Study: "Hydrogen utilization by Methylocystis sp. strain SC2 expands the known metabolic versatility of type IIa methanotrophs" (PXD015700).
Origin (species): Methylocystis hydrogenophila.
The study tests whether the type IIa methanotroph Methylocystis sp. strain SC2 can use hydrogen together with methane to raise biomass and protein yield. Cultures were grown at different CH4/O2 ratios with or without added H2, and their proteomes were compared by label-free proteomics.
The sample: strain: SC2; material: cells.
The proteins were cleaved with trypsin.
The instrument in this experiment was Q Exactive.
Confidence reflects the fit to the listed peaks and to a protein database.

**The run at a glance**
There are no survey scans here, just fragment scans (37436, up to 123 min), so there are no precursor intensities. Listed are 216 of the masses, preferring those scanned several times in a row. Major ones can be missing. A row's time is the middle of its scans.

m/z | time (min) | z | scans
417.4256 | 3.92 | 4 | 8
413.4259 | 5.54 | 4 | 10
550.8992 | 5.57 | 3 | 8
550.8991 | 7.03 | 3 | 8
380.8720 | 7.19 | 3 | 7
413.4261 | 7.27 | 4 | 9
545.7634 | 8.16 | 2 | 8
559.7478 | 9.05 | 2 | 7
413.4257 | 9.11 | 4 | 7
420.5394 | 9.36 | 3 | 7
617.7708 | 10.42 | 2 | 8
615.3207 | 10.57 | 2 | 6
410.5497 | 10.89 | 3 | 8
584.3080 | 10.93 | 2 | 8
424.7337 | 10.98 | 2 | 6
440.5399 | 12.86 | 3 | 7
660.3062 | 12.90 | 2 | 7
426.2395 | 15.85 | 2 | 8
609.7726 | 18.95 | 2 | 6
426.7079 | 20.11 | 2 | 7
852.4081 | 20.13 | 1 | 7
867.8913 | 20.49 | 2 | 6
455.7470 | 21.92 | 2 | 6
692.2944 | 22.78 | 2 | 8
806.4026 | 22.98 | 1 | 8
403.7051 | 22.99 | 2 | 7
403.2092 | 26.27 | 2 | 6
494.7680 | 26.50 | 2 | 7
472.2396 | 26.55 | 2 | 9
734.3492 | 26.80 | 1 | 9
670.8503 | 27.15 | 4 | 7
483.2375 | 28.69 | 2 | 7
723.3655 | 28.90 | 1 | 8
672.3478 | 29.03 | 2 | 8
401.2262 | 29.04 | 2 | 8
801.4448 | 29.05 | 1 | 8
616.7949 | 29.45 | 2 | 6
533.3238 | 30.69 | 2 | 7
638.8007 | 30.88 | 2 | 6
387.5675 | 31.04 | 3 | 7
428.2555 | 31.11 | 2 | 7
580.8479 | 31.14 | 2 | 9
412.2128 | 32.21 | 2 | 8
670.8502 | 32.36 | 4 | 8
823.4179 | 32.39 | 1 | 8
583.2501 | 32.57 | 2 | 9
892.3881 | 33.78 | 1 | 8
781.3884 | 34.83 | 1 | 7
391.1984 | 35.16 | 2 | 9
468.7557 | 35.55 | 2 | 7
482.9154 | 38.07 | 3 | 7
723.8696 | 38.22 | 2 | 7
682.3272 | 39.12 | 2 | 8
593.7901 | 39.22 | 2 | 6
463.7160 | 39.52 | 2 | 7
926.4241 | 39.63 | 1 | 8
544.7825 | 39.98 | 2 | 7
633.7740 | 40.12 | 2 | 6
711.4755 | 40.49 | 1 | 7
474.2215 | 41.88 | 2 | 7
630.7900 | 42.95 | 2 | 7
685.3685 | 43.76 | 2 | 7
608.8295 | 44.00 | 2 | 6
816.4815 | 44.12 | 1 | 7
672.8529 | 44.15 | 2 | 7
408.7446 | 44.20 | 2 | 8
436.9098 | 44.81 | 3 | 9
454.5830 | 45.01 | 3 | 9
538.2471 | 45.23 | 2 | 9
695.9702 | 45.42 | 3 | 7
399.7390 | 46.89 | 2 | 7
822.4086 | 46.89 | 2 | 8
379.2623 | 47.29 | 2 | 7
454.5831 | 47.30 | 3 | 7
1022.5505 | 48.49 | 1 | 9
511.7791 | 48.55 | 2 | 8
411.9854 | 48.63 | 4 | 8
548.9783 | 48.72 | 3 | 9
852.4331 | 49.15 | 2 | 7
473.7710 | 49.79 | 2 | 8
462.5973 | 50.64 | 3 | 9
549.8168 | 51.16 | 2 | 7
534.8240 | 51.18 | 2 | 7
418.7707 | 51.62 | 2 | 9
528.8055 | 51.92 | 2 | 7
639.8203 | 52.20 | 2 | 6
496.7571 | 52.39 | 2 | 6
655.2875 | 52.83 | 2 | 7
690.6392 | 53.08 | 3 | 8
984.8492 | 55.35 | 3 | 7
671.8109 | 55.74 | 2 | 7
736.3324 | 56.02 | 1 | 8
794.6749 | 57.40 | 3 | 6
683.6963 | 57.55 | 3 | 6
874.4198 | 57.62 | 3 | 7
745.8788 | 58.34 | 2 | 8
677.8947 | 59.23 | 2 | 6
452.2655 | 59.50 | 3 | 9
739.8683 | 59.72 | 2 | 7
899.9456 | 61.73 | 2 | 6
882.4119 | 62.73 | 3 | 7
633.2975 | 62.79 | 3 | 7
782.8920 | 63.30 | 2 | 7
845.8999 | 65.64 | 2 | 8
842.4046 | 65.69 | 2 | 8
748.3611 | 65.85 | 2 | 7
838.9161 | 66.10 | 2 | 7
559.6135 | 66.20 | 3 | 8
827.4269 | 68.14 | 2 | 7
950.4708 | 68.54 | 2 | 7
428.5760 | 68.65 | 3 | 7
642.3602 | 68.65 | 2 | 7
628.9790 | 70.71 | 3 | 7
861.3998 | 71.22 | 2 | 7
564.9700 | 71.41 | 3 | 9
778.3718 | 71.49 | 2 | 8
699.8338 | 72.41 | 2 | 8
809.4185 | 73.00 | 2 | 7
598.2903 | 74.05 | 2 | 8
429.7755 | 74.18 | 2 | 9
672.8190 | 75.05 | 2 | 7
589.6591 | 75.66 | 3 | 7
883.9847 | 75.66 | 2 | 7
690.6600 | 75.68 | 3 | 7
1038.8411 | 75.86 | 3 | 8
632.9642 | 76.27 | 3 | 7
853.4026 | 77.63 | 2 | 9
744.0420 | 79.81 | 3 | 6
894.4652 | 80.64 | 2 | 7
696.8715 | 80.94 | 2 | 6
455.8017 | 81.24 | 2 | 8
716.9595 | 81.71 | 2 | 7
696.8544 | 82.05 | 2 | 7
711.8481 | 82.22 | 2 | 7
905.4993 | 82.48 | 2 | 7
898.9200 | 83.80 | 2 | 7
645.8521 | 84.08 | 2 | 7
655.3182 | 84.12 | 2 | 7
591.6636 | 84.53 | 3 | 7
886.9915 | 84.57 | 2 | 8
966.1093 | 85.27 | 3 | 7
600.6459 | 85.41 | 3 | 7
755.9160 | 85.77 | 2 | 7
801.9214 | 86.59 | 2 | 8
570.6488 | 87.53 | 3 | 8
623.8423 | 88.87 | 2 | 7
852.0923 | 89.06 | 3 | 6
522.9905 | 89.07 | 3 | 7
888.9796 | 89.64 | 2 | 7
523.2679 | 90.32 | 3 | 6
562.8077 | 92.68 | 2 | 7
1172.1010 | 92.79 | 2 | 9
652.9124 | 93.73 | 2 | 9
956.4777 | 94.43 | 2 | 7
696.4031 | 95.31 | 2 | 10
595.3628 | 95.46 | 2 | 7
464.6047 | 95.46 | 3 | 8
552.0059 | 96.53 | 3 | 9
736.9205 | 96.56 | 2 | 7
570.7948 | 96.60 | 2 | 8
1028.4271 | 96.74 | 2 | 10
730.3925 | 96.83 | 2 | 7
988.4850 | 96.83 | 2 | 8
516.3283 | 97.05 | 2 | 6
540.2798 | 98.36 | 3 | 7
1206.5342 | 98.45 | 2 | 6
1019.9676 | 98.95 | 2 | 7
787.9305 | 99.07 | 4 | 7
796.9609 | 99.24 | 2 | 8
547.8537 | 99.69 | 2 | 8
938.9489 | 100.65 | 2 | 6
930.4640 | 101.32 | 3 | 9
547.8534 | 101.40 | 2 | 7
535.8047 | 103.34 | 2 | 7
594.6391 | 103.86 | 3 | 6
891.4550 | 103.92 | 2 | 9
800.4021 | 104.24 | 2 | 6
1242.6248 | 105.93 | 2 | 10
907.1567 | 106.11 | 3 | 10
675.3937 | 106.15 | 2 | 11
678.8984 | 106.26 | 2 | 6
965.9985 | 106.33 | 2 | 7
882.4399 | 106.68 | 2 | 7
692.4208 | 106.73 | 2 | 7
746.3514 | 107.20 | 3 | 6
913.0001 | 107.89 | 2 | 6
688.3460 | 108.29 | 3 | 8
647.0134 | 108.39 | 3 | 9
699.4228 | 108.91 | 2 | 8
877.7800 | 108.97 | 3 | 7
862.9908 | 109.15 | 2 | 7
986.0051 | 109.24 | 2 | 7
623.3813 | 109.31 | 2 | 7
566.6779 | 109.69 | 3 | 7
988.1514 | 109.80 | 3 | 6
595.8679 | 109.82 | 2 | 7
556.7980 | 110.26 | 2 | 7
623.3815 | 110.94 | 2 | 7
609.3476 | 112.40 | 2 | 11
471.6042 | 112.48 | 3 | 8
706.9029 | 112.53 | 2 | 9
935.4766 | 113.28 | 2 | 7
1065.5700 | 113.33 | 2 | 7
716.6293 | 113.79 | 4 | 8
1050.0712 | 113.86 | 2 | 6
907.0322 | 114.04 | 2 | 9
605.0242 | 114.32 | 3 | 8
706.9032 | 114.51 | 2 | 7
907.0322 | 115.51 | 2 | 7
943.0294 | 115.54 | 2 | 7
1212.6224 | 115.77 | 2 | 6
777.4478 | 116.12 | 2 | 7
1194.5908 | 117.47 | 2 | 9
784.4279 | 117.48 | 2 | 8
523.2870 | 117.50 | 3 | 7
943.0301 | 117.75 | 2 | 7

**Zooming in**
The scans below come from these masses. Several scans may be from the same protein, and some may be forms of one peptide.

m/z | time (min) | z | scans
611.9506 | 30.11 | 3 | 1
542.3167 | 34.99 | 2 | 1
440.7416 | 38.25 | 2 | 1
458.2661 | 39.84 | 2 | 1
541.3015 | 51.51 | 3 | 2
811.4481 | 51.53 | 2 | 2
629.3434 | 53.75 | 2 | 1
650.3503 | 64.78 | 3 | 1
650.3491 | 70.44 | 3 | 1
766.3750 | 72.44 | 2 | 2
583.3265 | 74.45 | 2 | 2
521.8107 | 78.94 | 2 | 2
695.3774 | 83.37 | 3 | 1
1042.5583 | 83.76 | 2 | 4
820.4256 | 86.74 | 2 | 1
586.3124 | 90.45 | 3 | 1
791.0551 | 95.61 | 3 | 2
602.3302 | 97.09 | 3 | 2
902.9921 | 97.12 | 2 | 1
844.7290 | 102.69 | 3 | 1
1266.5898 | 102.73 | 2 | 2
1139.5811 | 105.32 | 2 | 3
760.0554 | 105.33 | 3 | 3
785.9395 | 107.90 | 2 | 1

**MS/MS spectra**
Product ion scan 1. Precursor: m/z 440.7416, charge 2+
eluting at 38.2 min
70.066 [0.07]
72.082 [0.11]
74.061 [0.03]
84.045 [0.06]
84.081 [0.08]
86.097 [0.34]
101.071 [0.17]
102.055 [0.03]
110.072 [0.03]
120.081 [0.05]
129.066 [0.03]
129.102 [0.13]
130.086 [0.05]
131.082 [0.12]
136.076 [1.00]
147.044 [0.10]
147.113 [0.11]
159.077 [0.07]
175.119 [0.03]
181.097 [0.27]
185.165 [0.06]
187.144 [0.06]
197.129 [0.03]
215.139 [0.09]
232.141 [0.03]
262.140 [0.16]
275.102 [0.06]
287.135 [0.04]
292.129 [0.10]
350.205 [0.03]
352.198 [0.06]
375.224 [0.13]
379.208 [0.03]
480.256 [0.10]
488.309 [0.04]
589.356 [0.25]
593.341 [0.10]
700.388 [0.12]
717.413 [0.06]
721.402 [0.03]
Peak labels:
y1 +K 147.113
y2 +D 262.140
y3 +L 375.224
y4 +L 488.309
y5 +T 589.356
y6 +Q 717.413
b2 +YQ 292.129
y1-18 129.102
y1-17 130.086
y6-17 700.388
y6-18^2 350.205
b2-17 275.102
int. TL-28 187.144
int. TL-18 197.129
int. TL 215.139
imm T 74.061
imm Q-17 84.045
imm K-17 84.081
imm L/I 86.097
imm Q 101.071
imm Y 136.076
Interpretation: YQTLLDK (99%)
Protein: Pirin family protein (F7D13_12970, A0ABX6EJE0, Methylocystis rosea)

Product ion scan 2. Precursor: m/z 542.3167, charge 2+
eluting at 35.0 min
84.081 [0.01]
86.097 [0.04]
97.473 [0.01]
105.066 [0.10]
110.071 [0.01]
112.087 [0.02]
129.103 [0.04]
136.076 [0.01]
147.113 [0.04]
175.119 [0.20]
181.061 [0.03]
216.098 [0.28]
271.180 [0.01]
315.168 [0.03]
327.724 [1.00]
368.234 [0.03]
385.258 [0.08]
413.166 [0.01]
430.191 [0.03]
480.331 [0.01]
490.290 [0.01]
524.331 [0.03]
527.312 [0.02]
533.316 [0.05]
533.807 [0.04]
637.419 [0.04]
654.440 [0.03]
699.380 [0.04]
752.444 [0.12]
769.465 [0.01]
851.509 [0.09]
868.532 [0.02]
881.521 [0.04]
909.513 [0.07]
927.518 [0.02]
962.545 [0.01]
Peak labels:
y1 +R 175.119
y3 +PI 385.258
y4^2 +R 271.180
y5 +I 654.440
y5^2 327.724
y6 +D 769.465
y7 +V 868.532
b2 +SQ 216.098
b3 +V 315.168
b4 +D 430.191
b6 +IR 699.380
b8 +PI 909.513
y3-17 368.234
y4-17 524.331
y5-17 637.419
y6-17 752.444
y7-17 851.509
y8-17^2 490.290
b4-17 413.166
a8 881.521
parent-18^2 533.316
parent-17^2 533.807
int. IRPI 480.331
imm L/I 86.097
imm R-17 112.087
Interpretation: SQVDIRPIR (99%)
Protein: 30S ribosomal protein S1 (EHO51_09570, A0A3G8M774, Methylocystis rosea)

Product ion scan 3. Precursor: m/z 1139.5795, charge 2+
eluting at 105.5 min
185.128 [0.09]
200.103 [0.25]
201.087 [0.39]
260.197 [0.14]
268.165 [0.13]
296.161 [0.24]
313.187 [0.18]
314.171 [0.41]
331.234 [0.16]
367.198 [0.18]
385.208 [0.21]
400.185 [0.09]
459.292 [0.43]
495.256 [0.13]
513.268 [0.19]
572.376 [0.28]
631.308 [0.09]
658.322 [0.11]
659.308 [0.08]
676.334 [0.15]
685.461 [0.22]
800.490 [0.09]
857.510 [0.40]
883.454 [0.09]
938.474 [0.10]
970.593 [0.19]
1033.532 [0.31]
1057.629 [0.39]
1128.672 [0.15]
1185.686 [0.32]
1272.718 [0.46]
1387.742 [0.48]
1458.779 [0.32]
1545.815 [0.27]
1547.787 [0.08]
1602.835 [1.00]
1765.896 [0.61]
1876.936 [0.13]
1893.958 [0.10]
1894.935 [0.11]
Peak labels:
y2 +LK 260.197
y3 +A 331.234
y5 +GA 459.292
y6 +L 572.376
y7 +I 685.461
y8 +D 800.490
y9 +G 857.510
y10 +L 970.593
y11 +S 1057.629
y12 +A 1128.672
y13 +G 1185.686
y14 +S 1272.718
y15 +D 1387.742
y16 +A 1458.779
y17 +S 1545.815
y18 +G 1602.835
y19 +Y 1765.896
y19^2 883.454
y20 +Q 1893.958
b2 +EA 201.087
b3 +I 314.171
b4 +A 385.208
b5 +Q 513.268
b6 +Y 676.334
y20-17 1876.936
y20-18^2 938.474
b3-18 296.161
b4-18 367.198
b5-18 495.256
b6-18 658.322
b6-17 659.308
int. AI 185.128
int. AQ 200.103
int. IAQ 313.187
Interpretation: EAIAQYGSADSGASLGDILGAALK (99%)
Protein: 30S ribosomal protein S1 (EHO51_09570, A0A3G8M774, Methylocystis rosea)

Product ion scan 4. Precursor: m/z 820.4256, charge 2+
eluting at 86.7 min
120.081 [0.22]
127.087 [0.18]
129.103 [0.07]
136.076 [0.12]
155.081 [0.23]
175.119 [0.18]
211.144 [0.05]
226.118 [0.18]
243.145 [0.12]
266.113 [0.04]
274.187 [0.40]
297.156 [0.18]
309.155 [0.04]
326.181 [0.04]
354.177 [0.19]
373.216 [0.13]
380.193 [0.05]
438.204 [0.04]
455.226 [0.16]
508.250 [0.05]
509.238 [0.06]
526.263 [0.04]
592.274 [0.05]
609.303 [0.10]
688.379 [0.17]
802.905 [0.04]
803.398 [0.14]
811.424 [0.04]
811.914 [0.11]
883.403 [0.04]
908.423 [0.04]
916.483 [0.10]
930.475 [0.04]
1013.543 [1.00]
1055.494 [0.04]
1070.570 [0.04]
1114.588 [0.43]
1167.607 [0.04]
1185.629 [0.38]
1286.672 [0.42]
Peak labels:
y1 +R 175.119
y2 +V 274.187
y5 +LWD 688.379
y6 +D 803.398
y7 +I 916.483
y8 +P 1013.543
y9 +T 1114.588
y10 +A 1185.629
y11 +T 1286.672
b2 +GP 155.081
b3 +A 226.118
b4 +Q 354.177
b5 +T 455.226
b6 +A 526.263
y10-18 1167.607
b5-17 438.204
b6-18 508.250
b6-17 509.238
b7-18 609.303
a2 127.087
a4 326.181
parent-18^2 811.424
parent-17^2 811.914
int. PI 211.144
int. PAQ 297.156
Interpretation: GPAQTATPIDLWDVR (99%)
Protein: Pirin family protein (F7D13_12970, A0ABX6EJE0, Methylocystis rosea) (or a close relative)

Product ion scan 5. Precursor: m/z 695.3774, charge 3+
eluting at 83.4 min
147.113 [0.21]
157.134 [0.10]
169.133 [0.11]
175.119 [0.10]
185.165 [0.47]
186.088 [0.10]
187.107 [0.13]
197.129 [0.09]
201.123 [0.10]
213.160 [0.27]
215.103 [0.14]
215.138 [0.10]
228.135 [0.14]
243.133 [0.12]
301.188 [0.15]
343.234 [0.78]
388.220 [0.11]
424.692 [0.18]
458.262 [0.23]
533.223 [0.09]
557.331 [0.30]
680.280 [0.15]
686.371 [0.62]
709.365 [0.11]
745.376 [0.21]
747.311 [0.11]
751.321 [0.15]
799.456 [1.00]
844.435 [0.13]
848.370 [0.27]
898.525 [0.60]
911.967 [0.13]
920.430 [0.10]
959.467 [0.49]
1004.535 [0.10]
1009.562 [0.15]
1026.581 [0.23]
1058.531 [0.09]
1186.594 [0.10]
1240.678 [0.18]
Peak labels:
y1 +K 147.113
y3 +PV 343.234
y4 +D 458.262
y5 +V 557.331
y6 +E 686.371
y7 +L 799.456
y8 +V 898.525
y9 +Q 1026.581
y11 +DV 1240.678
b2 +IV 213.160
b7 745.376
b8 +V 844.435
b9 +D 959.467
b10 +V 1058.531
b11 +Q 1186.594
y9-17 1009.562
a2 185.165
int. PV-28 169.133
int. VS 187.107
int. PV 197.129
int. VD 215.103
int. LE-28 215.138
int. VQ 228.135
int. LE 243.133
Interpretation: IVSTSQEVDVQVLEVDPVK (99%)
Protein: 30S ribosomal protein S1 (EHO51_09570, A0A3G8M774, Methylocystis rosea)

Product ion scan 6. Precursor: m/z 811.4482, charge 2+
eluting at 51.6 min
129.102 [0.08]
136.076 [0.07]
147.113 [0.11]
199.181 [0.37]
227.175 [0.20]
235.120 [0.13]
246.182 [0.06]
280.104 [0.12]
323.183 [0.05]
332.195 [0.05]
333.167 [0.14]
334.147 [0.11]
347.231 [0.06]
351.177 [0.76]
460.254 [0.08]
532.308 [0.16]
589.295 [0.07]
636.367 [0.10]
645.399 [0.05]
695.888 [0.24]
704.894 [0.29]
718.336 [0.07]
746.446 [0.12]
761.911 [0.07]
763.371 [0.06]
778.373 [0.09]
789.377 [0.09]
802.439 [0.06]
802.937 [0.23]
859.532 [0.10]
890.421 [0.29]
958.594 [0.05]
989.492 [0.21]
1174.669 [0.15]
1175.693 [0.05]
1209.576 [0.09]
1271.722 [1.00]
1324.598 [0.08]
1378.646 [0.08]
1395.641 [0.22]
Peak labels:
y1 +K 147.113
y2 +V 246.182
y3 +T 347.231
y5 +GQ 532.308
y6 +I 645.399
y7 +T 746.446
y8 +L 859.532
y9 +V 958.594
y11 +SE 1174.669
y12 +P 1271.722
y12^2 636.367
y13^2 +H 704.894
y14^2 +N 761.911
b3 +VNH 351.177
b7 763.371
y1-18 129.102
y13-18^2 695.888
b3-18 333.167
b3-17 334.147
a3 323.183
parent-18^2 802.439
parent-17^2 802.937
int. HP 235.120
Interpretation: VNHPSEVLTIGQTVK (99%)
Protein: 30S ribosomal protein S1 (EHO51_09570, A0A3G8M774, Methylocystis rosea)

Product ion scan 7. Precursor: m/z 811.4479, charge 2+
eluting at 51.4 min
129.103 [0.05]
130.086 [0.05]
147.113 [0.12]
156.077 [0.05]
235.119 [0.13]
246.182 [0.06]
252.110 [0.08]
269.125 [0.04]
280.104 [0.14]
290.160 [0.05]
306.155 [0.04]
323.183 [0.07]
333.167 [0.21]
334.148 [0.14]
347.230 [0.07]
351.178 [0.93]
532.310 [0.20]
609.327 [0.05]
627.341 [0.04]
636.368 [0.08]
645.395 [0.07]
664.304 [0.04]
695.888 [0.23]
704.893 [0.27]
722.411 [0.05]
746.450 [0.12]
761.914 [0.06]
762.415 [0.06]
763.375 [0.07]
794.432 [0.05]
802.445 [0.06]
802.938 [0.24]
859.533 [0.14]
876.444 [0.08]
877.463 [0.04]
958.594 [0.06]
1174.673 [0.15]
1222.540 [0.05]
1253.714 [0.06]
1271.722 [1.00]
The same precursor as scan 6 and at about the same time. Shared peaks include that scan's y7, y8, y9, y11, y12, y12^2, y13^2 and y14^2.
Peak labels:
y1 +K 147.113
y2 +V 246.182
y3 +T 347.230
y5 +GQ 532.310
y6 +I 645.395
y7 +T 746.450
y8 +L 859.533
y9 +V 958.594
y11 +SE 1174.673
y12 +P 1271.722
y12^2 636.368
y13^2 +H 704.893
y14^2 +N 761.914
b3 +VNH 351.178
b6 +PSE 664.304
b7 +V 763.375
y1-18 129.103
y1-17 130.086
y12-18 1253.714
y13-18^2 695.888
b3-18 333.167
b3-17 334.148
a3 323.183
parent-18^2 802.445
parent-17^2 802.938
int. HP 235.119
int. NH 252.110
y14^2 isotope 762.415
Interpretation: VNHPSEVLTIGQTVK (99%)
Protein: 30S ribosomal protein S1 (EHO51_09570, A0A3G8M774, Methylocystis rosea)

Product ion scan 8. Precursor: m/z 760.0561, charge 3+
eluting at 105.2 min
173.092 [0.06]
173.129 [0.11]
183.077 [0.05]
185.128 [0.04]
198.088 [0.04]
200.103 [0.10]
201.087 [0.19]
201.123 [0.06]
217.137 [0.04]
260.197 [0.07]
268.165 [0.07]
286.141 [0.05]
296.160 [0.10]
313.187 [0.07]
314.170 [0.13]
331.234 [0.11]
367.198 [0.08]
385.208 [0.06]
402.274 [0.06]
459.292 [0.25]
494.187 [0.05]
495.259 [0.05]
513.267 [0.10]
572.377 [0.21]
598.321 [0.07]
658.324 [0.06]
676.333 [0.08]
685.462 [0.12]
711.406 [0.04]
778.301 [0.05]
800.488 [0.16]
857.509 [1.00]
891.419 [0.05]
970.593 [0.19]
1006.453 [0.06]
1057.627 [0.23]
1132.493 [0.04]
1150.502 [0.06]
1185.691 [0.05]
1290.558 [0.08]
Same neutral mass as scan 3, in a different charge state and at about the same time. The peaks in common include that scan's y5, y6, y7, y8, y9, y10, y11 and y13.
Peak labels:
y2 +LK 260.197
y3 +A 331.234
y4 +A 402.274
y5 +G 459.292
y6 +L 572.377
y7 +I 685.462
y8 +D 800.488
y9 +G 857.509
y10 +L 970.593
y11 +S 1057.627
y13 +GA 1185.691
b2 +EA 201.087
b3 +I 314.170
b4 +A 385.208
b5 +Q 513.267
b6 +Y 676.333
b9 +GSA 891.419
b10 +D 1006.453
b12 +SG 1150.502
b2-18 183.077
b3-18 296.160
b4-18 367.198
b5-18 495.259
b6-18 658.324
b12-18 1132.493
b14-18 1290.558
a2 173.092
int. SL-28 173.129
int. AI 185.128
int. AQ 200.103
int. SL 201.123
int. LGD 286.141
int. IAQ 313.187
Interpretation: EAIAQYGSADSGASLGDILGAALK (99%)
Protein: 30S ribosomal protein S1 (EHO51_09570, A0A3G8M774, Methylocystis rosea)

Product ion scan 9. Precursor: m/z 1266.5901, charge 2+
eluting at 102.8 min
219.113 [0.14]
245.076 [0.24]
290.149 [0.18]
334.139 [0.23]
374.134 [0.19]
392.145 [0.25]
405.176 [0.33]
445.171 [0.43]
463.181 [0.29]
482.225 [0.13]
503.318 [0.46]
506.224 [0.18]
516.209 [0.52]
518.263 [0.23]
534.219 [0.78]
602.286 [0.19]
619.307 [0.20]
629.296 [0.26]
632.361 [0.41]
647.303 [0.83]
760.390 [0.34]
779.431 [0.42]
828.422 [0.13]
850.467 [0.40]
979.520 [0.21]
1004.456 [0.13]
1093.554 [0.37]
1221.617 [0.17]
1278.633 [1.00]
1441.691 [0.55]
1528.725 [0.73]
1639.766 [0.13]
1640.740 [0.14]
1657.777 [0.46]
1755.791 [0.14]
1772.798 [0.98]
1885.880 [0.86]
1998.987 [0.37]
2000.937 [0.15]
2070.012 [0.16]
Peak labels:
y5 503.318
y6 +E 632.361
y7 +F 779.431
y8 +A 850.467
y10 +NE 1093.554
y11 +Q 1221.617
y12 +G 1278.633
y13 +Y 1441.691
y14 +S 1528.725
y15 +E 1657.777
y16 +D 1772.798
y17 +L 1885.880
y19 +AL 2070.012
b2 +ED 245.076
b3 +F 392.145
b4 +A 463.181
b5 +A 534.219
b6 +L 647.303
b7 +L 760.390
b9 +DE 1004.456
y15-18 1639.766
y15-17 1640.740
b3-18 374.134
b4-18 445.171
b5-18 516.209
b6-18 629.296
a5 506.224
a6 619.307
int. FA 219.113
int. FAA 290.149
int. DFA 334.139
int. DFAA 405.176
Interpretation: EDFAALLDESYGQNEAFEGSVIK (99%)
Protein: 30S ribosomal protein S1 (EHO51_09570, A0A3G8M774, Methylocystis rosea)

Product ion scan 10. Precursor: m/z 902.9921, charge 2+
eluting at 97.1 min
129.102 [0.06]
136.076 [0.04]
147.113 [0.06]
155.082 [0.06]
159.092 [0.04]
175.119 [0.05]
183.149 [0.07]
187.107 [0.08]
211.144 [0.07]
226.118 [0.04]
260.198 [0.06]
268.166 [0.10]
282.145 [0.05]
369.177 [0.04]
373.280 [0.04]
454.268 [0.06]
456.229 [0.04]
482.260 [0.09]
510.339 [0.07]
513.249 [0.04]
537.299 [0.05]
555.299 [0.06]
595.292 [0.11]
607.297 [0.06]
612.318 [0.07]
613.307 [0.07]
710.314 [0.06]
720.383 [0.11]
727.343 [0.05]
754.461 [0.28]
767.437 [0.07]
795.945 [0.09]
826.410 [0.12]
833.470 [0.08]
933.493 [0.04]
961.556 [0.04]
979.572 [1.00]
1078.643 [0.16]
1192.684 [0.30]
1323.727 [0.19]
Peak labels:
y1 +K 147.113
y2 +L 260.198
y3 +I 373.280
y4 +H 510.339
y6 +PF 754.461
y8 +PQ 979.572
y9 +V 1078.643
y10 +N 1192.684
y11 +M 1323.727
y13^2 +PL 767.437
y14^2 +G 795.945
b4 369.177
b5 +L 482.260
b6 +M 613.307
b7 +N 727.343
b8 +V 826.410
y1-18 129.102
b6-18 595.292
b7-17 710.314
a2 187.107
a5 454.268
int. GP 155.082
int. PL-28 183.149
int. PL 211.144
int. PQ 226.118
int. GPL 268.166
int. PLMN 456.229
int. PLMNV 555.299
int. PQPFH 607.297
int. PQPFHI 720.383
Interpretation: DVGPLMNVPQPFHILK (99%)
Protein: 30S ribosomal protein S1 (EHO51_09570, A0A3G8M774, Methylocystis rosea)

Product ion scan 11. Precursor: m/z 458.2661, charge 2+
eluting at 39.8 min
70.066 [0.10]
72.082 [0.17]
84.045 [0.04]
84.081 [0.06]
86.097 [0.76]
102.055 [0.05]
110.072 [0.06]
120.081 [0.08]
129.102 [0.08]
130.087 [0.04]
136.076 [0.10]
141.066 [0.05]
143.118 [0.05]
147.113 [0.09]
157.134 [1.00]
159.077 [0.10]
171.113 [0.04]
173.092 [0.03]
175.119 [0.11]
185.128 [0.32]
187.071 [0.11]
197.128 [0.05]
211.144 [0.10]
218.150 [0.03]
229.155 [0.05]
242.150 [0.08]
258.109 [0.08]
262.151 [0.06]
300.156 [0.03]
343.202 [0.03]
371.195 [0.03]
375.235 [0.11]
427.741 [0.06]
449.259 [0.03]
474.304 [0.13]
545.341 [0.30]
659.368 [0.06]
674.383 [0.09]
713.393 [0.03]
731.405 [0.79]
Peak labels:
y1 +R 175.119
y2 +S 262.151
y3 +I 375.235
y4 +V 474.304
y5 +A 545.341
y6 +E 674.383
y7 +G 731.405
b2 +AL 185.128
b3 +G 242.150
b4 +E 371.195
y7-18 713.393
a2 157.134
parent-18^2 449.259
int. LG-28 143.118
int. GE-28 159.077
int. LG 171.113
int. GE 187.071
int. GEA 258.109
int. LGE 300.156
imm V 72.082
imm E-18 84.045
imm L/I 86.097
imm E 102.055
Interpretation: ALGEAVISR (99%)
Protein: 30S ribosomal protein S1 (EHO51_09570, A0A3G8M774, Methylocystis rosea)

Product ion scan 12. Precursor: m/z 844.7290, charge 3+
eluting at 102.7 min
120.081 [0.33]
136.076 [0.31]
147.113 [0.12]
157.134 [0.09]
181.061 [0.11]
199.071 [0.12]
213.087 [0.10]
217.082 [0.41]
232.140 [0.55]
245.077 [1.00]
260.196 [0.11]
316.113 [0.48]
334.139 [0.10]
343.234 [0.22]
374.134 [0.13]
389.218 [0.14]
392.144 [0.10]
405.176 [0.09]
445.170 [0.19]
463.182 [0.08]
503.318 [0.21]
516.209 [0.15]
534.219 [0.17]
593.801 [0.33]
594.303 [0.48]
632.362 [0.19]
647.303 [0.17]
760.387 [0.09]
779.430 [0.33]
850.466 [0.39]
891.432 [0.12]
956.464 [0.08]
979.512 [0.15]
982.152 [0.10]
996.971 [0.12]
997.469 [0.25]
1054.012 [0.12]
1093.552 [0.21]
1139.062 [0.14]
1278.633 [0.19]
Same neutral mass as scan 9, in a different charge state and at about the same time. The peaks in common include scan 9's b6, b7, y5, y6, y7, y8, y10 and y12.
Peak labels:
y1 +K 147.113
y2 +I 260.196
y5 +GSV 503.318
y6 +E 632.362
y7 +F 779.430
y8 +A 850.466
y9 +E 979.512
y10 +N 1093.552
y12 +GQ 1278.633
b2 +ED 245.077
b3 +F 392.144
b4 +A 463.182
b5 +A 534.219
b6 +L 647.303
b7 +L 760.387
b3-18 374.134
b4-18 445.170
b5-18 516.209
a2 217.082
int. DFA 334.139
int. DFAA 405.176
imm F 120.081
imm Y 136.076
Interpretation: EDFAALLDESYGQNEAFEGSVIK (98%)
Protein: 30S ribosomal protein S1 (EHO51_09570, A0A3G8M774, Methylocystis rosea)

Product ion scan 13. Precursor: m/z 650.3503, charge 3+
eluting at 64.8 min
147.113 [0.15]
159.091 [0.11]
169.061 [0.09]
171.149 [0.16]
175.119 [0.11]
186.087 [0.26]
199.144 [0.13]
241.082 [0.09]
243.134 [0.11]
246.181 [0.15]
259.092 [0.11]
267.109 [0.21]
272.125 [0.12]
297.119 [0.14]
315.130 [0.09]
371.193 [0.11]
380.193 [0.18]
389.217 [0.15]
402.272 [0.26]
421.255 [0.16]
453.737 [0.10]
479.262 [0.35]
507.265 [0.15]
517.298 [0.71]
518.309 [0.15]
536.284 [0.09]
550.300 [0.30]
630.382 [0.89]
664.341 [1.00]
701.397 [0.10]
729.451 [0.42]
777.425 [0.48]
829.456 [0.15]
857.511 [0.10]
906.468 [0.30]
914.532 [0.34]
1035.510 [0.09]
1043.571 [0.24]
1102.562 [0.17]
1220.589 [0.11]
Peak labels:
y1 +K 147.113
y2 +V 246.181
y4 +GV 402.272
y5 +D 517.298
y6 +I 630.382
y7 +V 729.451
y8 +Q 857.511
y9 +G 914.532
y10 +E 1043.571
b2 +HE 267.109
b3 +I 380.193
b4 +V 479.262
b5 +A 550.300
b6 +N 664.341
b7 +L 777.425
b7^2 389.217
b8 +E 906.468
b8^2 453.737
b9 +E 1035.510
b11 +GQ 1220.589
int. VV-28 171.149
int. AN 186.087
int. VV 199.144
int. EE-18 241.082
int. EI 243.134
int. EE 259.092
int. DGV 272.125
int. EGQ-18 297.119
int. EGQ 315.130
int. DGVV 371.193
Interpretation: HEIVANLEEGQVIDGVVK (99%)
Protein: 30S ribosomal protein S1 (EHO51_09570, A0A3G8M774, Methylocystis rosea)

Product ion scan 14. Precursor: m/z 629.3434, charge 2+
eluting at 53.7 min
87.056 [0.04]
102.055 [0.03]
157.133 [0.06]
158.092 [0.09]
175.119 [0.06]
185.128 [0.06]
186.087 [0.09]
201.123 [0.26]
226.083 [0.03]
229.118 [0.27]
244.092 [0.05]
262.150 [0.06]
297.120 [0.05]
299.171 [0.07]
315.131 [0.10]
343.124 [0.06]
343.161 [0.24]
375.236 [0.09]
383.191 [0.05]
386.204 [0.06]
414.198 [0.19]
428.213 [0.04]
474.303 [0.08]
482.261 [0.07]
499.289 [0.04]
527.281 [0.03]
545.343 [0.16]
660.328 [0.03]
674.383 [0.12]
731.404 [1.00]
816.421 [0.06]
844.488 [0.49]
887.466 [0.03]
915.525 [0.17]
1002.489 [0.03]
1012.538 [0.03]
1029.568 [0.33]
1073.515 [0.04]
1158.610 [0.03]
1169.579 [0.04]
Against scan 11, this peptide measures about 342.15 Da heavier. Shared peaks include that scan's y1, y2, y3, y4, y5, y6 and y7. Shifted by that mass: that scan's b2 to 527.281 (b5 here).
Peak labels:
y1 +R 175.119
y2 +S 262.150
y3 +I 375.236
y4 +V 474.303
y5 +A 545.343
y6 +E 674.383
y7 +G 731.404
y8 +L 844.488
y9 +A 915.525
y10 +N 1029.568
y11 +E 1158.610
b2 +VE 229.118
b3 +N 343.161
b4 +A 414.198
b5 +L 527.281
y1-17 158.092
y10-17 1012.538
a2 201.123
a4 386.204
a5 499.289
int. AL-28 157.133
int. AL 185.128
int. NA 186.087
int. EN-18 226.083
int. EN 244.092
int. ENA-18 297.120
int. NAL 299.171
int. ENA 315.131
int. ENAL 428.213
imm N 87.056
imm E 102.055
Interpretation: VENALGEAVISR (99%)
Protein: 30S ribosomal protein S1 (EHO51_09570, A0A3G8M774, Methylocystis rosea)

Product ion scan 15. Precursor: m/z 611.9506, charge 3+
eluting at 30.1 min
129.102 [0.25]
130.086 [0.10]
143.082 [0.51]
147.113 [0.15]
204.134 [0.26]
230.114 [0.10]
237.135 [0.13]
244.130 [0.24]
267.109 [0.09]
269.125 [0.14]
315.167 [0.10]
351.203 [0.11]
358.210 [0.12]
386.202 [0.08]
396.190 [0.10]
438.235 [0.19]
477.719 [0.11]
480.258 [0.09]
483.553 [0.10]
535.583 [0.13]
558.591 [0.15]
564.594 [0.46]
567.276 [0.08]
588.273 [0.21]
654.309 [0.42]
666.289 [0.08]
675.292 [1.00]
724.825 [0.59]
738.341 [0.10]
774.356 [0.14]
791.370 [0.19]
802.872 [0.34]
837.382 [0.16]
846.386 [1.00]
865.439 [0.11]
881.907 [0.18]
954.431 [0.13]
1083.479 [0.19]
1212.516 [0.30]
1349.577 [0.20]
Peak labels:
y1 +K 147.113
y2 +G 204.134
y3 +F 351.203
y4 +S 438.235
y5 +E 567.276
y6 +S 654.309
y7 +H 791.370
y7^2 396.190
y8 +Y 954.431
y8^2 477.719
y9 +E 1083.479
y10 +E 1212.516
y11 +H 1349.577
y11^2 675.292
y12^2 +V 724.825
y13^2 +V 774.356
y14^2 +G 802.872
y14^3 535.583
y15^2 +S 846.386
y15^3 564.594
y16^2 +A 881.907
y16^3 588.273
b2 +AA 143.082
b3 +S 230.114
b5 +GV 386.202
y1-18 129.102
y1-17 130.086
y11-18^2 666.289
y15-18^2 837.382
b4-18 269.125
a5 358.210
int. VH 237.135
int. SGV 244.130
int. HE 267.109
int. ASGV 315.167
Interpretation: AASGVVHEEYHSESFGK (99%)
Protein: a variant or close relative of Pirin family protein (F7D13_12970, A0ABX6EJE0, Methylocystis rosea)

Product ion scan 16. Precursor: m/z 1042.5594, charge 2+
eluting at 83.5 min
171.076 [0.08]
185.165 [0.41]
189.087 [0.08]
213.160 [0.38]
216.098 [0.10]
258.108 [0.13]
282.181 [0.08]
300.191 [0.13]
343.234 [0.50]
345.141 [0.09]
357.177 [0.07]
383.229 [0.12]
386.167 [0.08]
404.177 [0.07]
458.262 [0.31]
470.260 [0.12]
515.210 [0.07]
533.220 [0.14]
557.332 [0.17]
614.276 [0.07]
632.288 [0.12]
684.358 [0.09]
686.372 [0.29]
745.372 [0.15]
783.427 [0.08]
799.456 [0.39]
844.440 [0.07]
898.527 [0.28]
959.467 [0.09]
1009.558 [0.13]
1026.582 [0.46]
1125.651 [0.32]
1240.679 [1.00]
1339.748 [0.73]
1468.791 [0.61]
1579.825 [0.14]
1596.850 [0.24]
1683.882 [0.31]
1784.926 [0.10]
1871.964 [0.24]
The same neutral mass as scan 5, in a different charge state and at about the same time. Recurring here: that scan's y3, y4, y5, y6, y7, y8, y9 and y11.
Peak labels:
y3 +PVK 343.234
y4 +D 458.262
y5 +V 557.332
y6 +E 686.372
y7 +L 799.456
y8 +V 898.527
y9 +Q 1026.582
y10 +V 1125.651
y11 +D 1240.679
y12 +V 1339.748
y13 +E 1468.791
y14 +Q 1596.850
y15 +S 1683.882
y16 +T 1784.926
y17 +S 1871.964
b2 +IV 213.160
b3 +S 300.191
b7 745.372
b8 +V 844.440
b9 +D 959.467
y9-17 1009.558
y14-17 1579.825
b3-18 282.181
b4-18 383.229
b5-18 470.260
a2 185.165
int. ST-18 171.076
int. ST 189.087
int. SQ 216.098
int. QE 258.108
int. SQE 345.141
int. QEV 357.177
int. STSQ 404.177
Interpretation: IVSTSQEVDVQVLEVDPVK (99%)
Protein: 30S ribosomal protein S1 (EHO51_09570, A0A3G8M774, Methylocystis rosea)

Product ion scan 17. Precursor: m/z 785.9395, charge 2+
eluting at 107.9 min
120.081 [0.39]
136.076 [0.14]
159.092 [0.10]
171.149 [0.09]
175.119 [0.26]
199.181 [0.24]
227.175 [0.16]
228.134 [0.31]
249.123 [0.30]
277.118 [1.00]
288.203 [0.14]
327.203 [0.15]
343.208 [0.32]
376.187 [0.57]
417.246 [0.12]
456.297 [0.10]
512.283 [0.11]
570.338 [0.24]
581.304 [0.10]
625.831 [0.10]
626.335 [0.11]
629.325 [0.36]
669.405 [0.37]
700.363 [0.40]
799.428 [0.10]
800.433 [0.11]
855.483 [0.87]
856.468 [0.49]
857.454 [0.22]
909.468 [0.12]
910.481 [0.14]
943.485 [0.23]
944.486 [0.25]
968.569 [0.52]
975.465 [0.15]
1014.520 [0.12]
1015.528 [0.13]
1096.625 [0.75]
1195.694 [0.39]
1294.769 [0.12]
Peak labels:
y1 +R 175.119
y3 +PA 343.208
y4 +L 456.297
y5 +N 570.338
y6 +V 669.405
y7 +W 855.483
y8 +L 968.569
y9 +Q 1096.625
y10 +V 1195.694
y11 +V 1294.769
b2 +FE 277.118
b3 +V 376.187
a2 249.123
int. VQ 228.134
int. VVQ 327.203
imm F 120.081
imm W 159.092
Interpretation: FEVVQLWVNLPAR (99%)
Protein: Pirin family protein (F7D13_12970, A0ABX6EJE0, Methylocystis rosea)
Likely interfering peptide: LLGTFDYVLSSAAASGVAPDEIR, charge 3, m/z 784.74; its peaks: b2 227.175, y2 288.203, y3 417.246, y5 629.325, y6 700.363, y7 799.428, b8 909.468, y9 943.485, y10 1014.520

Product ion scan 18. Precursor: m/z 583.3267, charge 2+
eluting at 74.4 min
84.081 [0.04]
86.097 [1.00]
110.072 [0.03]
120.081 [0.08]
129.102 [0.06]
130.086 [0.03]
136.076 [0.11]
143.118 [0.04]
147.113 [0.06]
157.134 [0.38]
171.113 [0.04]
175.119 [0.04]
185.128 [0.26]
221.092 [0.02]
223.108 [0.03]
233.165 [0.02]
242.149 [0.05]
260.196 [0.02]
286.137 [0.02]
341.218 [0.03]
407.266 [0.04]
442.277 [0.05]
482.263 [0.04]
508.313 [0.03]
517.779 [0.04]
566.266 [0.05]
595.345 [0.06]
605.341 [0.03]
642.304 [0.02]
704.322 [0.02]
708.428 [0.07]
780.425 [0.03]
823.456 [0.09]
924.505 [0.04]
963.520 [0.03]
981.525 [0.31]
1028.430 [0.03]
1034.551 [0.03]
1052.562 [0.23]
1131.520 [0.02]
Peak labels:
y1 +K 147.113
y2 +I 260.196
y3 +F 407.266
y4 +T 508.313
y5 +S 595.345
y6 +L 708.428
y7 +D 823.456
y8 +T 924.505
y9 +G 981.525
y10 +A 1052.562
b2 +IA 185.128
b3 +G 242.149
y1-18 129.102
y1-17 130.086
y9-18 963.520
y9-18^2 482.263
y10-18 1034.551
y10-18^2 517.779
a2 157.134
imm K-17 84.081
imm L/I 86.097
imm F 120.081
Interpretation: IAGTDLSTFIK (99%)
Protein: 30S ribosomal protein S1 (EHO51_09570, A0A3G8M774, Methylocystis rosea)

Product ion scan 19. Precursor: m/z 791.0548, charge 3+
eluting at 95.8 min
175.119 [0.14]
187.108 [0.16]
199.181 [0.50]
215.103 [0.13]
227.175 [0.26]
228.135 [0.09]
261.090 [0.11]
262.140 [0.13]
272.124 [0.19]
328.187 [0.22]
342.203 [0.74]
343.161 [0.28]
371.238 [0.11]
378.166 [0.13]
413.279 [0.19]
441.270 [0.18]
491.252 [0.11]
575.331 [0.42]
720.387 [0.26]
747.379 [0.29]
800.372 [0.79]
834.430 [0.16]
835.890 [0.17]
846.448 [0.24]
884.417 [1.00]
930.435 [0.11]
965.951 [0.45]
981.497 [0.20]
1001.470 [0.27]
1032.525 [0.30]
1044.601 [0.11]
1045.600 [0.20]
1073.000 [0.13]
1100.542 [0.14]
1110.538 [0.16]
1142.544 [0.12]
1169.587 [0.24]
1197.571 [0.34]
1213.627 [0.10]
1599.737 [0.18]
Peak labels:
y1 +R 175.119
y3 +PV 371.238
y5 +GF 575.331
y7 +GD 747.379
y8 +V 846.448
y9 +W 1032.525
y10 +H 1169.587
y14 1599.737
y14^2 800.372
y15^2 +A 835.890
y16^2 +P 884.417
y17^2 +Y 965.951
y19^2 +DV 1073.000
b2 +II 227.175
b3 +D 342.203
b4 +V 441.270
a2 199.181
int. DV-28 187.108
int. DV 215.103
int. VGD 272.124
int. IDV 328.187
int. DVY 378.166
int. IDVY 491.252
Interpretation: IIDVYPAPDSMHWVGDGFPVR (99%)
Protein: Pirin family protein (F7D13_12970, A0ABX6EJE0, Methylocystis rosea)

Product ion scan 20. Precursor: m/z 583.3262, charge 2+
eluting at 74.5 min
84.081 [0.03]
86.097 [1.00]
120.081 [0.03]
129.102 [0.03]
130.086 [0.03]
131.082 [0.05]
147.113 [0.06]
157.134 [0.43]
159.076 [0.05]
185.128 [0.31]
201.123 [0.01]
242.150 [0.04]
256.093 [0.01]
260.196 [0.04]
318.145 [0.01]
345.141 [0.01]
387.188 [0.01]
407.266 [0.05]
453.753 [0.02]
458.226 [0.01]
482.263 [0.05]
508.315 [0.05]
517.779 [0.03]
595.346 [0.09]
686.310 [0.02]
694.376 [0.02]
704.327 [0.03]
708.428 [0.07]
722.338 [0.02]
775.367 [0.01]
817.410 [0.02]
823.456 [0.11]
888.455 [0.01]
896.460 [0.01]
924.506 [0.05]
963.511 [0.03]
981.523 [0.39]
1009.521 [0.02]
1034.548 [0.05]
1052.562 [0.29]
The same precursor as scan 18 and at about the same time. Recurring here: that scan's y3, y4, y5, y6, y7, y8, y9 and y10.
Peak labels:
y1 +K 147.113
y2 +I 260.196
y3 +F 407.266
y4 +T 508.315
y5 +S 595.346
y6 +L 708.428
y7 +D 823.456
y8 +T 924.506
y9 +G 981.523
y10 +A 1052.562
b2 +IA 185.128
b3 +G 242.150
b5 +TD 458.226
y1-18 129.102
y1-17 130.086
y8-18^2 453.753
y9-18 963.511
y9-18^2 482.263
y10-18 1034.548
y10-18^2 517.779
b9-18 888.455
a2 157.134
int. GT-28 131.082
int. GT 159.076
int. LS 201.123
int. AGTD 345.141
int. GTDL 387.188
imm K-17 84.081
imm L/I 86.097
imm F 120.081
Interpretation: IAGTDLSTFIK (99%)
Protein: 30S ribosomal protein S1 (EHO51_09570, A0A3G8M774, Methylocystis rosea)

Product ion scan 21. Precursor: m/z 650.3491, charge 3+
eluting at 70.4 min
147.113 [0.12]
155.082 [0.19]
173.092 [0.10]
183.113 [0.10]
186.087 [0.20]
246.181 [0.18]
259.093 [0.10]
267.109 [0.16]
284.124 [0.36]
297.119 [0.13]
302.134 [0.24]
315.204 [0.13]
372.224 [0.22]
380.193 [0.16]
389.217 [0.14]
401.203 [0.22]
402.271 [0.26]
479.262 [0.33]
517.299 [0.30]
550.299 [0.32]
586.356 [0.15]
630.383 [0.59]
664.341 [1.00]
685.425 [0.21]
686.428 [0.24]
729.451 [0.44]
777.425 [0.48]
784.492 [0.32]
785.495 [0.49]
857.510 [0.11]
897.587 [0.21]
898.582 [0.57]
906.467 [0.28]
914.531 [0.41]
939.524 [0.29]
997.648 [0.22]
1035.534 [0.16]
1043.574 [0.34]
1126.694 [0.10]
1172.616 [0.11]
The same precursor as scan 13, but 6 min later. Recurring here: scan 13's y2, y4, y5, y6, y7, y8, y9 and y10.
Peak labels:
y1 +K 147.113
y2 +V 246.181
y4 +GV 402.271
y5 +D 517.299
y6 +I 630.383
y7 +V 729.451
y8 +Q 857.510
y9 +G 914.531
y10 +E 1043.574
y11 +E 1172.616
b2 +HE 267.109
b3 +I 380.193
b4 +V 479.262
b5 +A 550.299
b6 +N 664.341
b7 +L 777.425
b7^2 389.217
b8 +E 906.467
int. AN 186.087
int. EE 259.093
Interpretation: HEIVANLEEGQVIDGVVK (99%)
Protein: 30S ribosomal protein S1 (EHO51_09570, A0A3G8M774, Methylocystis rosea)
Likely interfering peptide: ATEVIVVTIGPAK, charge 2, m/z 649.39; its peaks: b2 173.092, b3 302.134, y3 315.204, y4 372.224, b4 401.203, y6 586.356, y7 685.425, y8 784.492

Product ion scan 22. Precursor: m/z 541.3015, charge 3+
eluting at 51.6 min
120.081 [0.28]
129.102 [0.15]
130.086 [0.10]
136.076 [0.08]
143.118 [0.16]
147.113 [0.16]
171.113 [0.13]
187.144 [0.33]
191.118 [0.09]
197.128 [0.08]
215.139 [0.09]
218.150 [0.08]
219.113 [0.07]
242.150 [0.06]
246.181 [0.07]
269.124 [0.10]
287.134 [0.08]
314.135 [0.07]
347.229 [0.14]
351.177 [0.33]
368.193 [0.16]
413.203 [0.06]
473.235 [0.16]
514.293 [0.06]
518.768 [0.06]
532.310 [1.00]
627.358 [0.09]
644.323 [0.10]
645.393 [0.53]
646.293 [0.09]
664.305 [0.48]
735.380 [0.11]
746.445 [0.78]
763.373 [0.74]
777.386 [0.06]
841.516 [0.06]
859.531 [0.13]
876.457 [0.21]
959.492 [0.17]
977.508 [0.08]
Same neutral mass as scan 6, at another charge and at about the same time. The peaks in common include scan 6's b7, y1, y2, y3, y5, y6, y7 and y8.
Peak labels:
y1 +K 147.113
y2 +V 246.181
y3 +T 347.229
y5 +GQ 532.310
y6 +I 645.393
y7 +T 746.445
y8 +L 859.531
b3 +VNH 351.177
b6 +PSE 664.305
b7 +V 763.373
b8 +L 876.457
b9 +T 977.508
y1-18 129.102
y1-17 130.086
y5-18 514.293
y8-18 841.516
y12-18^2 627.358
b6-18 646.293
b9-18 959.492
a7 735.380
int. IG-28 143.118
int. IG 171.113
int. LT-28 187.144
int. LT-18 197.128
int. LT 215.139
int. GQT-18 269.124
int. GQT 287.134
int. PSE 314.135
int. PSEV 413.203
Interpretation: VNHPSEVLTIGQTVK (99%)
Protein: 30S ribosomal protein S1 (EHO51_09570, A0A3G8M774, Methylocystis rosea)

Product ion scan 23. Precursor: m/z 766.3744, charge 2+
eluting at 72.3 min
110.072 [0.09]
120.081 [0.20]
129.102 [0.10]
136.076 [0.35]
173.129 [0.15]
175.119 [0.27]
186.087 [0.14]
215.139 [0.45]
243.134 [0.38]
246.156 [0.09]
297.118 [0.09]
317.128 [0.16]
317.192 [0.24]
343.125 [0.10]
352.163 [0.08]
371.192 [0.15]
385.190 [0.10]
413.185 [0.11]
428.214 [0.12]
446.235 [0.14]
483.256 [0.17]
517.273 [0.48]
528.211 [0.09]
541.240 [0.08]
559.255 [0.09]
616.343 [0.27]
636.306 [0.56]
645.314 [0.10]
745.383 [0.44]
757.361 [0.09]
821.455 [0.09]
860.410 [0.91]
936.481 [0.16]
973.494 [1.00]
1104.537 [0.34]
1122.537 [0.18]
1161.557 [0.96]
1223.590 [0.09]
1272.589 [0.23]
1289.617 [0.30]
Peak labels: nothing assigned
Interpretation: unidentified

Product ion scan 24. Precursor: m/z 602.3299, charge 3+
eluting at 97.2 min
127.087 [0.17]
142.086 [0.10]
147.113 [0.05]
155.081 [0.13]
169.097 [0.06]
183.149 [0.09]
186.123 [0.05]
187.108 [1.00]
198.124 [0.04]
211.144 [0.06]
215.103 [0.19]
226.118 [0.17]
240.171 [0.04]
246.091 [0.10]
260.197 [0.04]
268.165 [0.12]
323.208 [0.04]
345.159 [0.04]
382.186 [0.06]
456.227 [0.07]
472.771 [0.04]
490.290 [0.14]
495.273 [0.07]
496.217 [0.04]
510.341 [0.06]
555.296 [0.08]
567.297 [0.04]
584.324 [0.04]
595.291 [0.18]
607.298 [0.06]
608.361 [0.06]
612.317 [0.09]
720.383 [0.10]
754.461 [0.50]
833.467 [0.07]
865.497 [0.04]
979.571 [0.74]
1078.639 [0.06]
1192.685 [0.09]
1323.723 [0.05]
The same neutral mass as scan 10, in a different charge state and at about the same time. The peaks in common include scan 10's y1, y2, y4, y6, y8, y9, y10 and y11.
Peak labels:
y1 +K 147.113
y2 +L 260.197
y4 +HI 510.341
y6 +PF 754.461
y8 +PQ 979.571
y8^2 490.290
y9 +V 1078.639
y10 +N 1192.685
y11 +M 1323.723
b2 +DV 215.103
y7-17 865.497
b6-18 595.291
a2 187.108
int. GP-28 127.087
int. GP 155.081
int. PL-28 183.149
int. PQ-28 198.124
int. PL 211.144
int. PQ 226.118
int. MN 246.091
int. GPL 268.165
int. MNV 345.159
int. PFH 382.186
int. PLMN 456.227
int. PFHI 495.273
int. PLMNV 555.296
int. PQPFH 607.298
int. PQPFHI 720.383
Interpretation: DVGPLMNVPQPFHILK (99%)
Protein: 30S ribosomal protein S1 (EHO51_09570, A0A3G8M774, Methylocystis rosea)

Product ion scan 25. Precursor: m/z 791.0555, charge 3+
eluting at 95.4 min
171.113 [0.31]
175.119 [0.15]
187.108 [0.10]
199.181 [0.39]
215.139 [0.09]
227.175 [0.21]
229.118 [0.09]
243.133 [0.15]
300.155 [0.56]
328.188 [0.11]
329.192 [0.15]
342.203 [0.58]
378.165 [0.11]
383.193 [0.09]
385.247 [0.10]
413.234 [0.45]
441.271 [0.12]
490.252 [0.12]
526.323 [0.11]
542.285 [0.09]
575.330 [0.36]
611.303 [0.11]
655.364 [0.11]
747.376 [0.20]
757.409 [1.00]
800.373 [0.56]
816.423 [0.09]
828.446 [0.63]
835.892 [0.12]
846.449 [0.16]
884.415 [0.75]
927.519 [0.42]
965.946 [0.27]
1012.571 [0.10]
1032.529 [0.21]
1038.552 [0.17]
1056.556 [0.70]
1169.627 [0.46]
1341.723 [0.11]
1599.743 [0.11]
Same precursor as scan 19 and at about the same time. Shared peaks include that scan's y7, y8, y9, y14, y14^2, y15^2, y16^2 and y17^2.
Peak labels:
y1 +R 175.119
y5 575.330
y7 +GD 747.376
y8 +V 846.449
y9 +W 1032.529
y14 1599.743
y14^2 800.373
y15^2 +A 835.892
y16^2 +P 884.415
y17^2 +Y 965.946
b2 +II 227.175
b3 +D 342.203
b4 +V 441.271
y8-18 828.446
a2 199.181
int. ID 229.118
int. IDV 328.188
int. DVY 378.165
Interpretation: IIDVYPAPDSMHWVGDGFPVR (99%)
Protein: Pirin family protein (F7D13_12970, A0ABX6EJE0, Methylocystis rosea)
Likely interfering peptide: GLELIEVAPGIDIDK, charge 2, m/z 791.44; its peaks: b2 171.113, b3 300.155, y4 490.252, b5 526.323, b6 655.364, y7 757.409, y9 927.519, y10 1056.556

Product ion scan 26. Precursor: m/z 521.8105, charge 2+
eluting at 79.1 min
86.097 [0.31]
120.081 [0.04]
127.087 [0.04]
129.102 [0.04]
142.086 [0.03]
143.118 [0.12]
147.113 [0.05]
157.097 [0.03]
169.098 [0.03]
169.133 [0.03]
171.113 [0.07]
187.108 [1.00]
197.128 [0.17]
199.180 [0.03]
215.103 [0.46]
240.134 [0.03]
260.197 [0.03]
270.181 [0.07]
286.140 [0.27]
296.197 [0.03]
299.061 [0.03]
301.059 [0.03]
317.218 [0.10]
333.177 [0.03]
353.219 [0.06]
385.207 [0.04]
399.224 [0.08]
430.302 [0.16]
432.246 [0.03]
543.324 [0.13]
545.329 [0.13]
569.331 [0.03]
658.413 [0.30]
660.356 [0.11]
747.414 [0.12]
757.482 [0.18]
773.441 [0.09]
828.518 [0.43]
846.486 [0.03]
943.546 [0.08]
Peak labels:
y1 +K 147.113
y2 +L 260.197
y3 +G 317.218
y4 +I 430.302
y5 +D 545.329
y6 +I 658.413
y7 +V 757.482
y8 +A 828.518
b2 +DV 215.103
b3 +A 286.140
b4 +V 385.207
y1-18 129.102
a2 187.108
int. VA-28 143.118
int. VA 171.113
int. VAV 270.181
int. AVID 399.224
imm L/I 86.097
Interpretation: DVAVIDIGLK (99%)
Protein: 30S ribosomal protein S1 (EHO51_09570, A0A3G8M774, Methylocystis rosea)

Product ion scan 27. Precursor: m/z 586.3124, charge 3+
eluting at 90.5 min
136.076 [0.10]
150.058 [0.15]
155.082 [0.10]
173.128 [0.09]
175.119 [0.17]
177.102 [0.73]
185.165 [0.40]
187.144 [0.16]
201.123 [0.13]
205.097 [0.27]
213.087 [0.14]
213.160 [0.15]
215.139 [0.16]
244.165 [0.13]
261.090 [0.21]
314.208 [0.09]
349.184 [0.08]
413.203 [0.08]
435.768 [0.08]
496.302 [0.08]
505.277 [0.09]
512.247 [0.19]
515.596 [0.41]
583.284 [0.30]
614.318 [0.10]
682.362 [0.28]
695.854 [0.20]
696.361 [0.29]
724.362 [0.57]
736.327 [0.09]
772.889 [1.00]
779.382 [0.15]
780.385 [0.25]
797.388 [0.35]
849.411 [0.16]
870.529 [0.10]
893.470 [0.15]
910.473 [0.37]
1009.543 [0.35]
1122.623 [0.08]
Peak labels:
y1 +R 175.119
y4 +LAH 496.302
y6 +GE 682.362
y7 +D 797.388
y8 +L 910.473
y9 +V 1009.543
y9^2 505.277
y10 +I 1122.623
b2 +GF 205.097
y7-18 779.382
a2 177.102
int. VTI 314.208
Interpretation: GFETVTIVLDGELAHR (99%)
Protein: Pirin family protein (F7D13_12970, A0ABX6EJE0, Methylocystis rosea)

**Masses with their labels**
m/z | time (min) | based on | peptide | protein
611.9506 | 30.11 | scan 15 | AASGVVHEEYHSESFGK | a variant or close relative of Pirin family protein (A0ABX6EJE0)
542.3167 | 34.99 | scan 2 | SQVDIRPIR | 30S ribosomal protein S1 (A0A3G8M774)
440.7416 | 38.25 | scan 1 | YQTLLDK | Pirin family protein (A0ABX6EJE0)
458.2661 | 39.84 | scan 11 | ALGEAVISR | 30S ribosomal protein S1 (A0A3G8M774)
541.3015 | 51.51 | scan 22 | VNHPSEVLTIGQTVK | 30S ribosomal protein S1 (A0A3G8M774)
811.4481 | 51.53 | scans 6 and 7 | VNHPSEVLTIGQTVK | 30S ribosomal protein S1 (A0A3G8M774)
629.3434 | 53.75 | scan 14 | VENALGEAVISR | 30S ribosomal protein S1 (A0A3G8M774)
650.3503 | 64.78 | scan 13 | HEIVANLEEGQVIDGVVK | 30S ribosomal protein S1 (A0A3G8M774)
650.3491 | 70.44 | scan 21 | HEIVANLEEGQVIDGVVK | 30S ribosomal protein S1 (A0A3G8M774)
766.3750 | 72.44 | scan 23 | no label | -
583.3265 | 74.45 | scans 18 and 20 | IAGTDLSTFIK | 30S ribosomal protein S1 (A0A3G8M774)
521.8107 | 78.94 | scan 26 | DVAVIDIGLK | 30S ribosomal protein S1 (A0A3G8M774)
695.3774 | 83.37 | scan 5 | IVSTSQEVDVQVLEVDPVK | 30S ribosomal protein S1 (A0A3G8M774)
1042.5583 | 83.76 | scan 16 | IVSTSQEVDVQVLEVDPVK | 30S ribosomal protein S1 (A0A3G8M774)
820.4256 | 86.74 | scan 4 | GPAQTATPIDLWDVR | Pirin family protein (A0ABX6EJE0) (or a close relative)
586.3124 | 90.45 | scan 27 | GFETVTIVLDGELAHR | Pirin family protein (A0ABX6EJE0)
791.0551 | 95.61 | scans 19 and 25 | IIDVYPAPDSMHWVGDGFPVR | Pirin family protein (A0ABX6EJE0)
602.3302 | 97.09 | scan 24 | DVGPLMNVPQPFHILK | 30S ribosomal protein S1 (A0A3G8M774)
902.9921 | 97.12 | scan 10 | DVGPLMNVPQPFHILK | 30S ribosomal protein S1 (A0A3G8M774)
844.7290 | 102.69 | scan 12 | EDFAALLDESYGQNEAFEGSVIK | 30S ribosomal protein S1 (A0A3G8M774)
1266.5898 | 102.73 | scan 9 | EDFAALLDESYGQNEAFEGSVIK | 30S ribosomal protein S1 (A0A3G8M774)
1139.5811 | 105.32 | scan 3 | EAIAQYGSADSGASLGDILGAALK | 30S ribosomal protein S1 (A0A3G8M774)
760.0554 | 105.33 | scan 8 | EAIAQYGSADSGASLGDILGAALK | 30S ribosomal protein S1 (A0A3G8M774)
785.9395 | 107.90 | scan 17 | FEVVQLWVNLPAR | Pirin family protein (A0ABX6EJE0)

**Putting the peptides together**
- Scans 1, 4, 15, 17, 19, 25 and 27: 6 peptides of Pirin family protein (F7D13_12970, A0ABX6EJE0, Methylocystis rosea) or of its close relatives.
- Scans 2, 3, 5, 6, 7, 8, 9, 10, 11, 12, 13, 14, 16, 18, 20, 21, 22, 24 and 26: 11 peptides of 30S ribosomal protein S1 (EHO51_09570, A0A3G8M774, Methylocystis rosea). These scans cover residues 12-34, 43-52, 84-95, 143-167, 192-209, 237-251, 330-348, 483-493 and 543-566 of its 581 residues.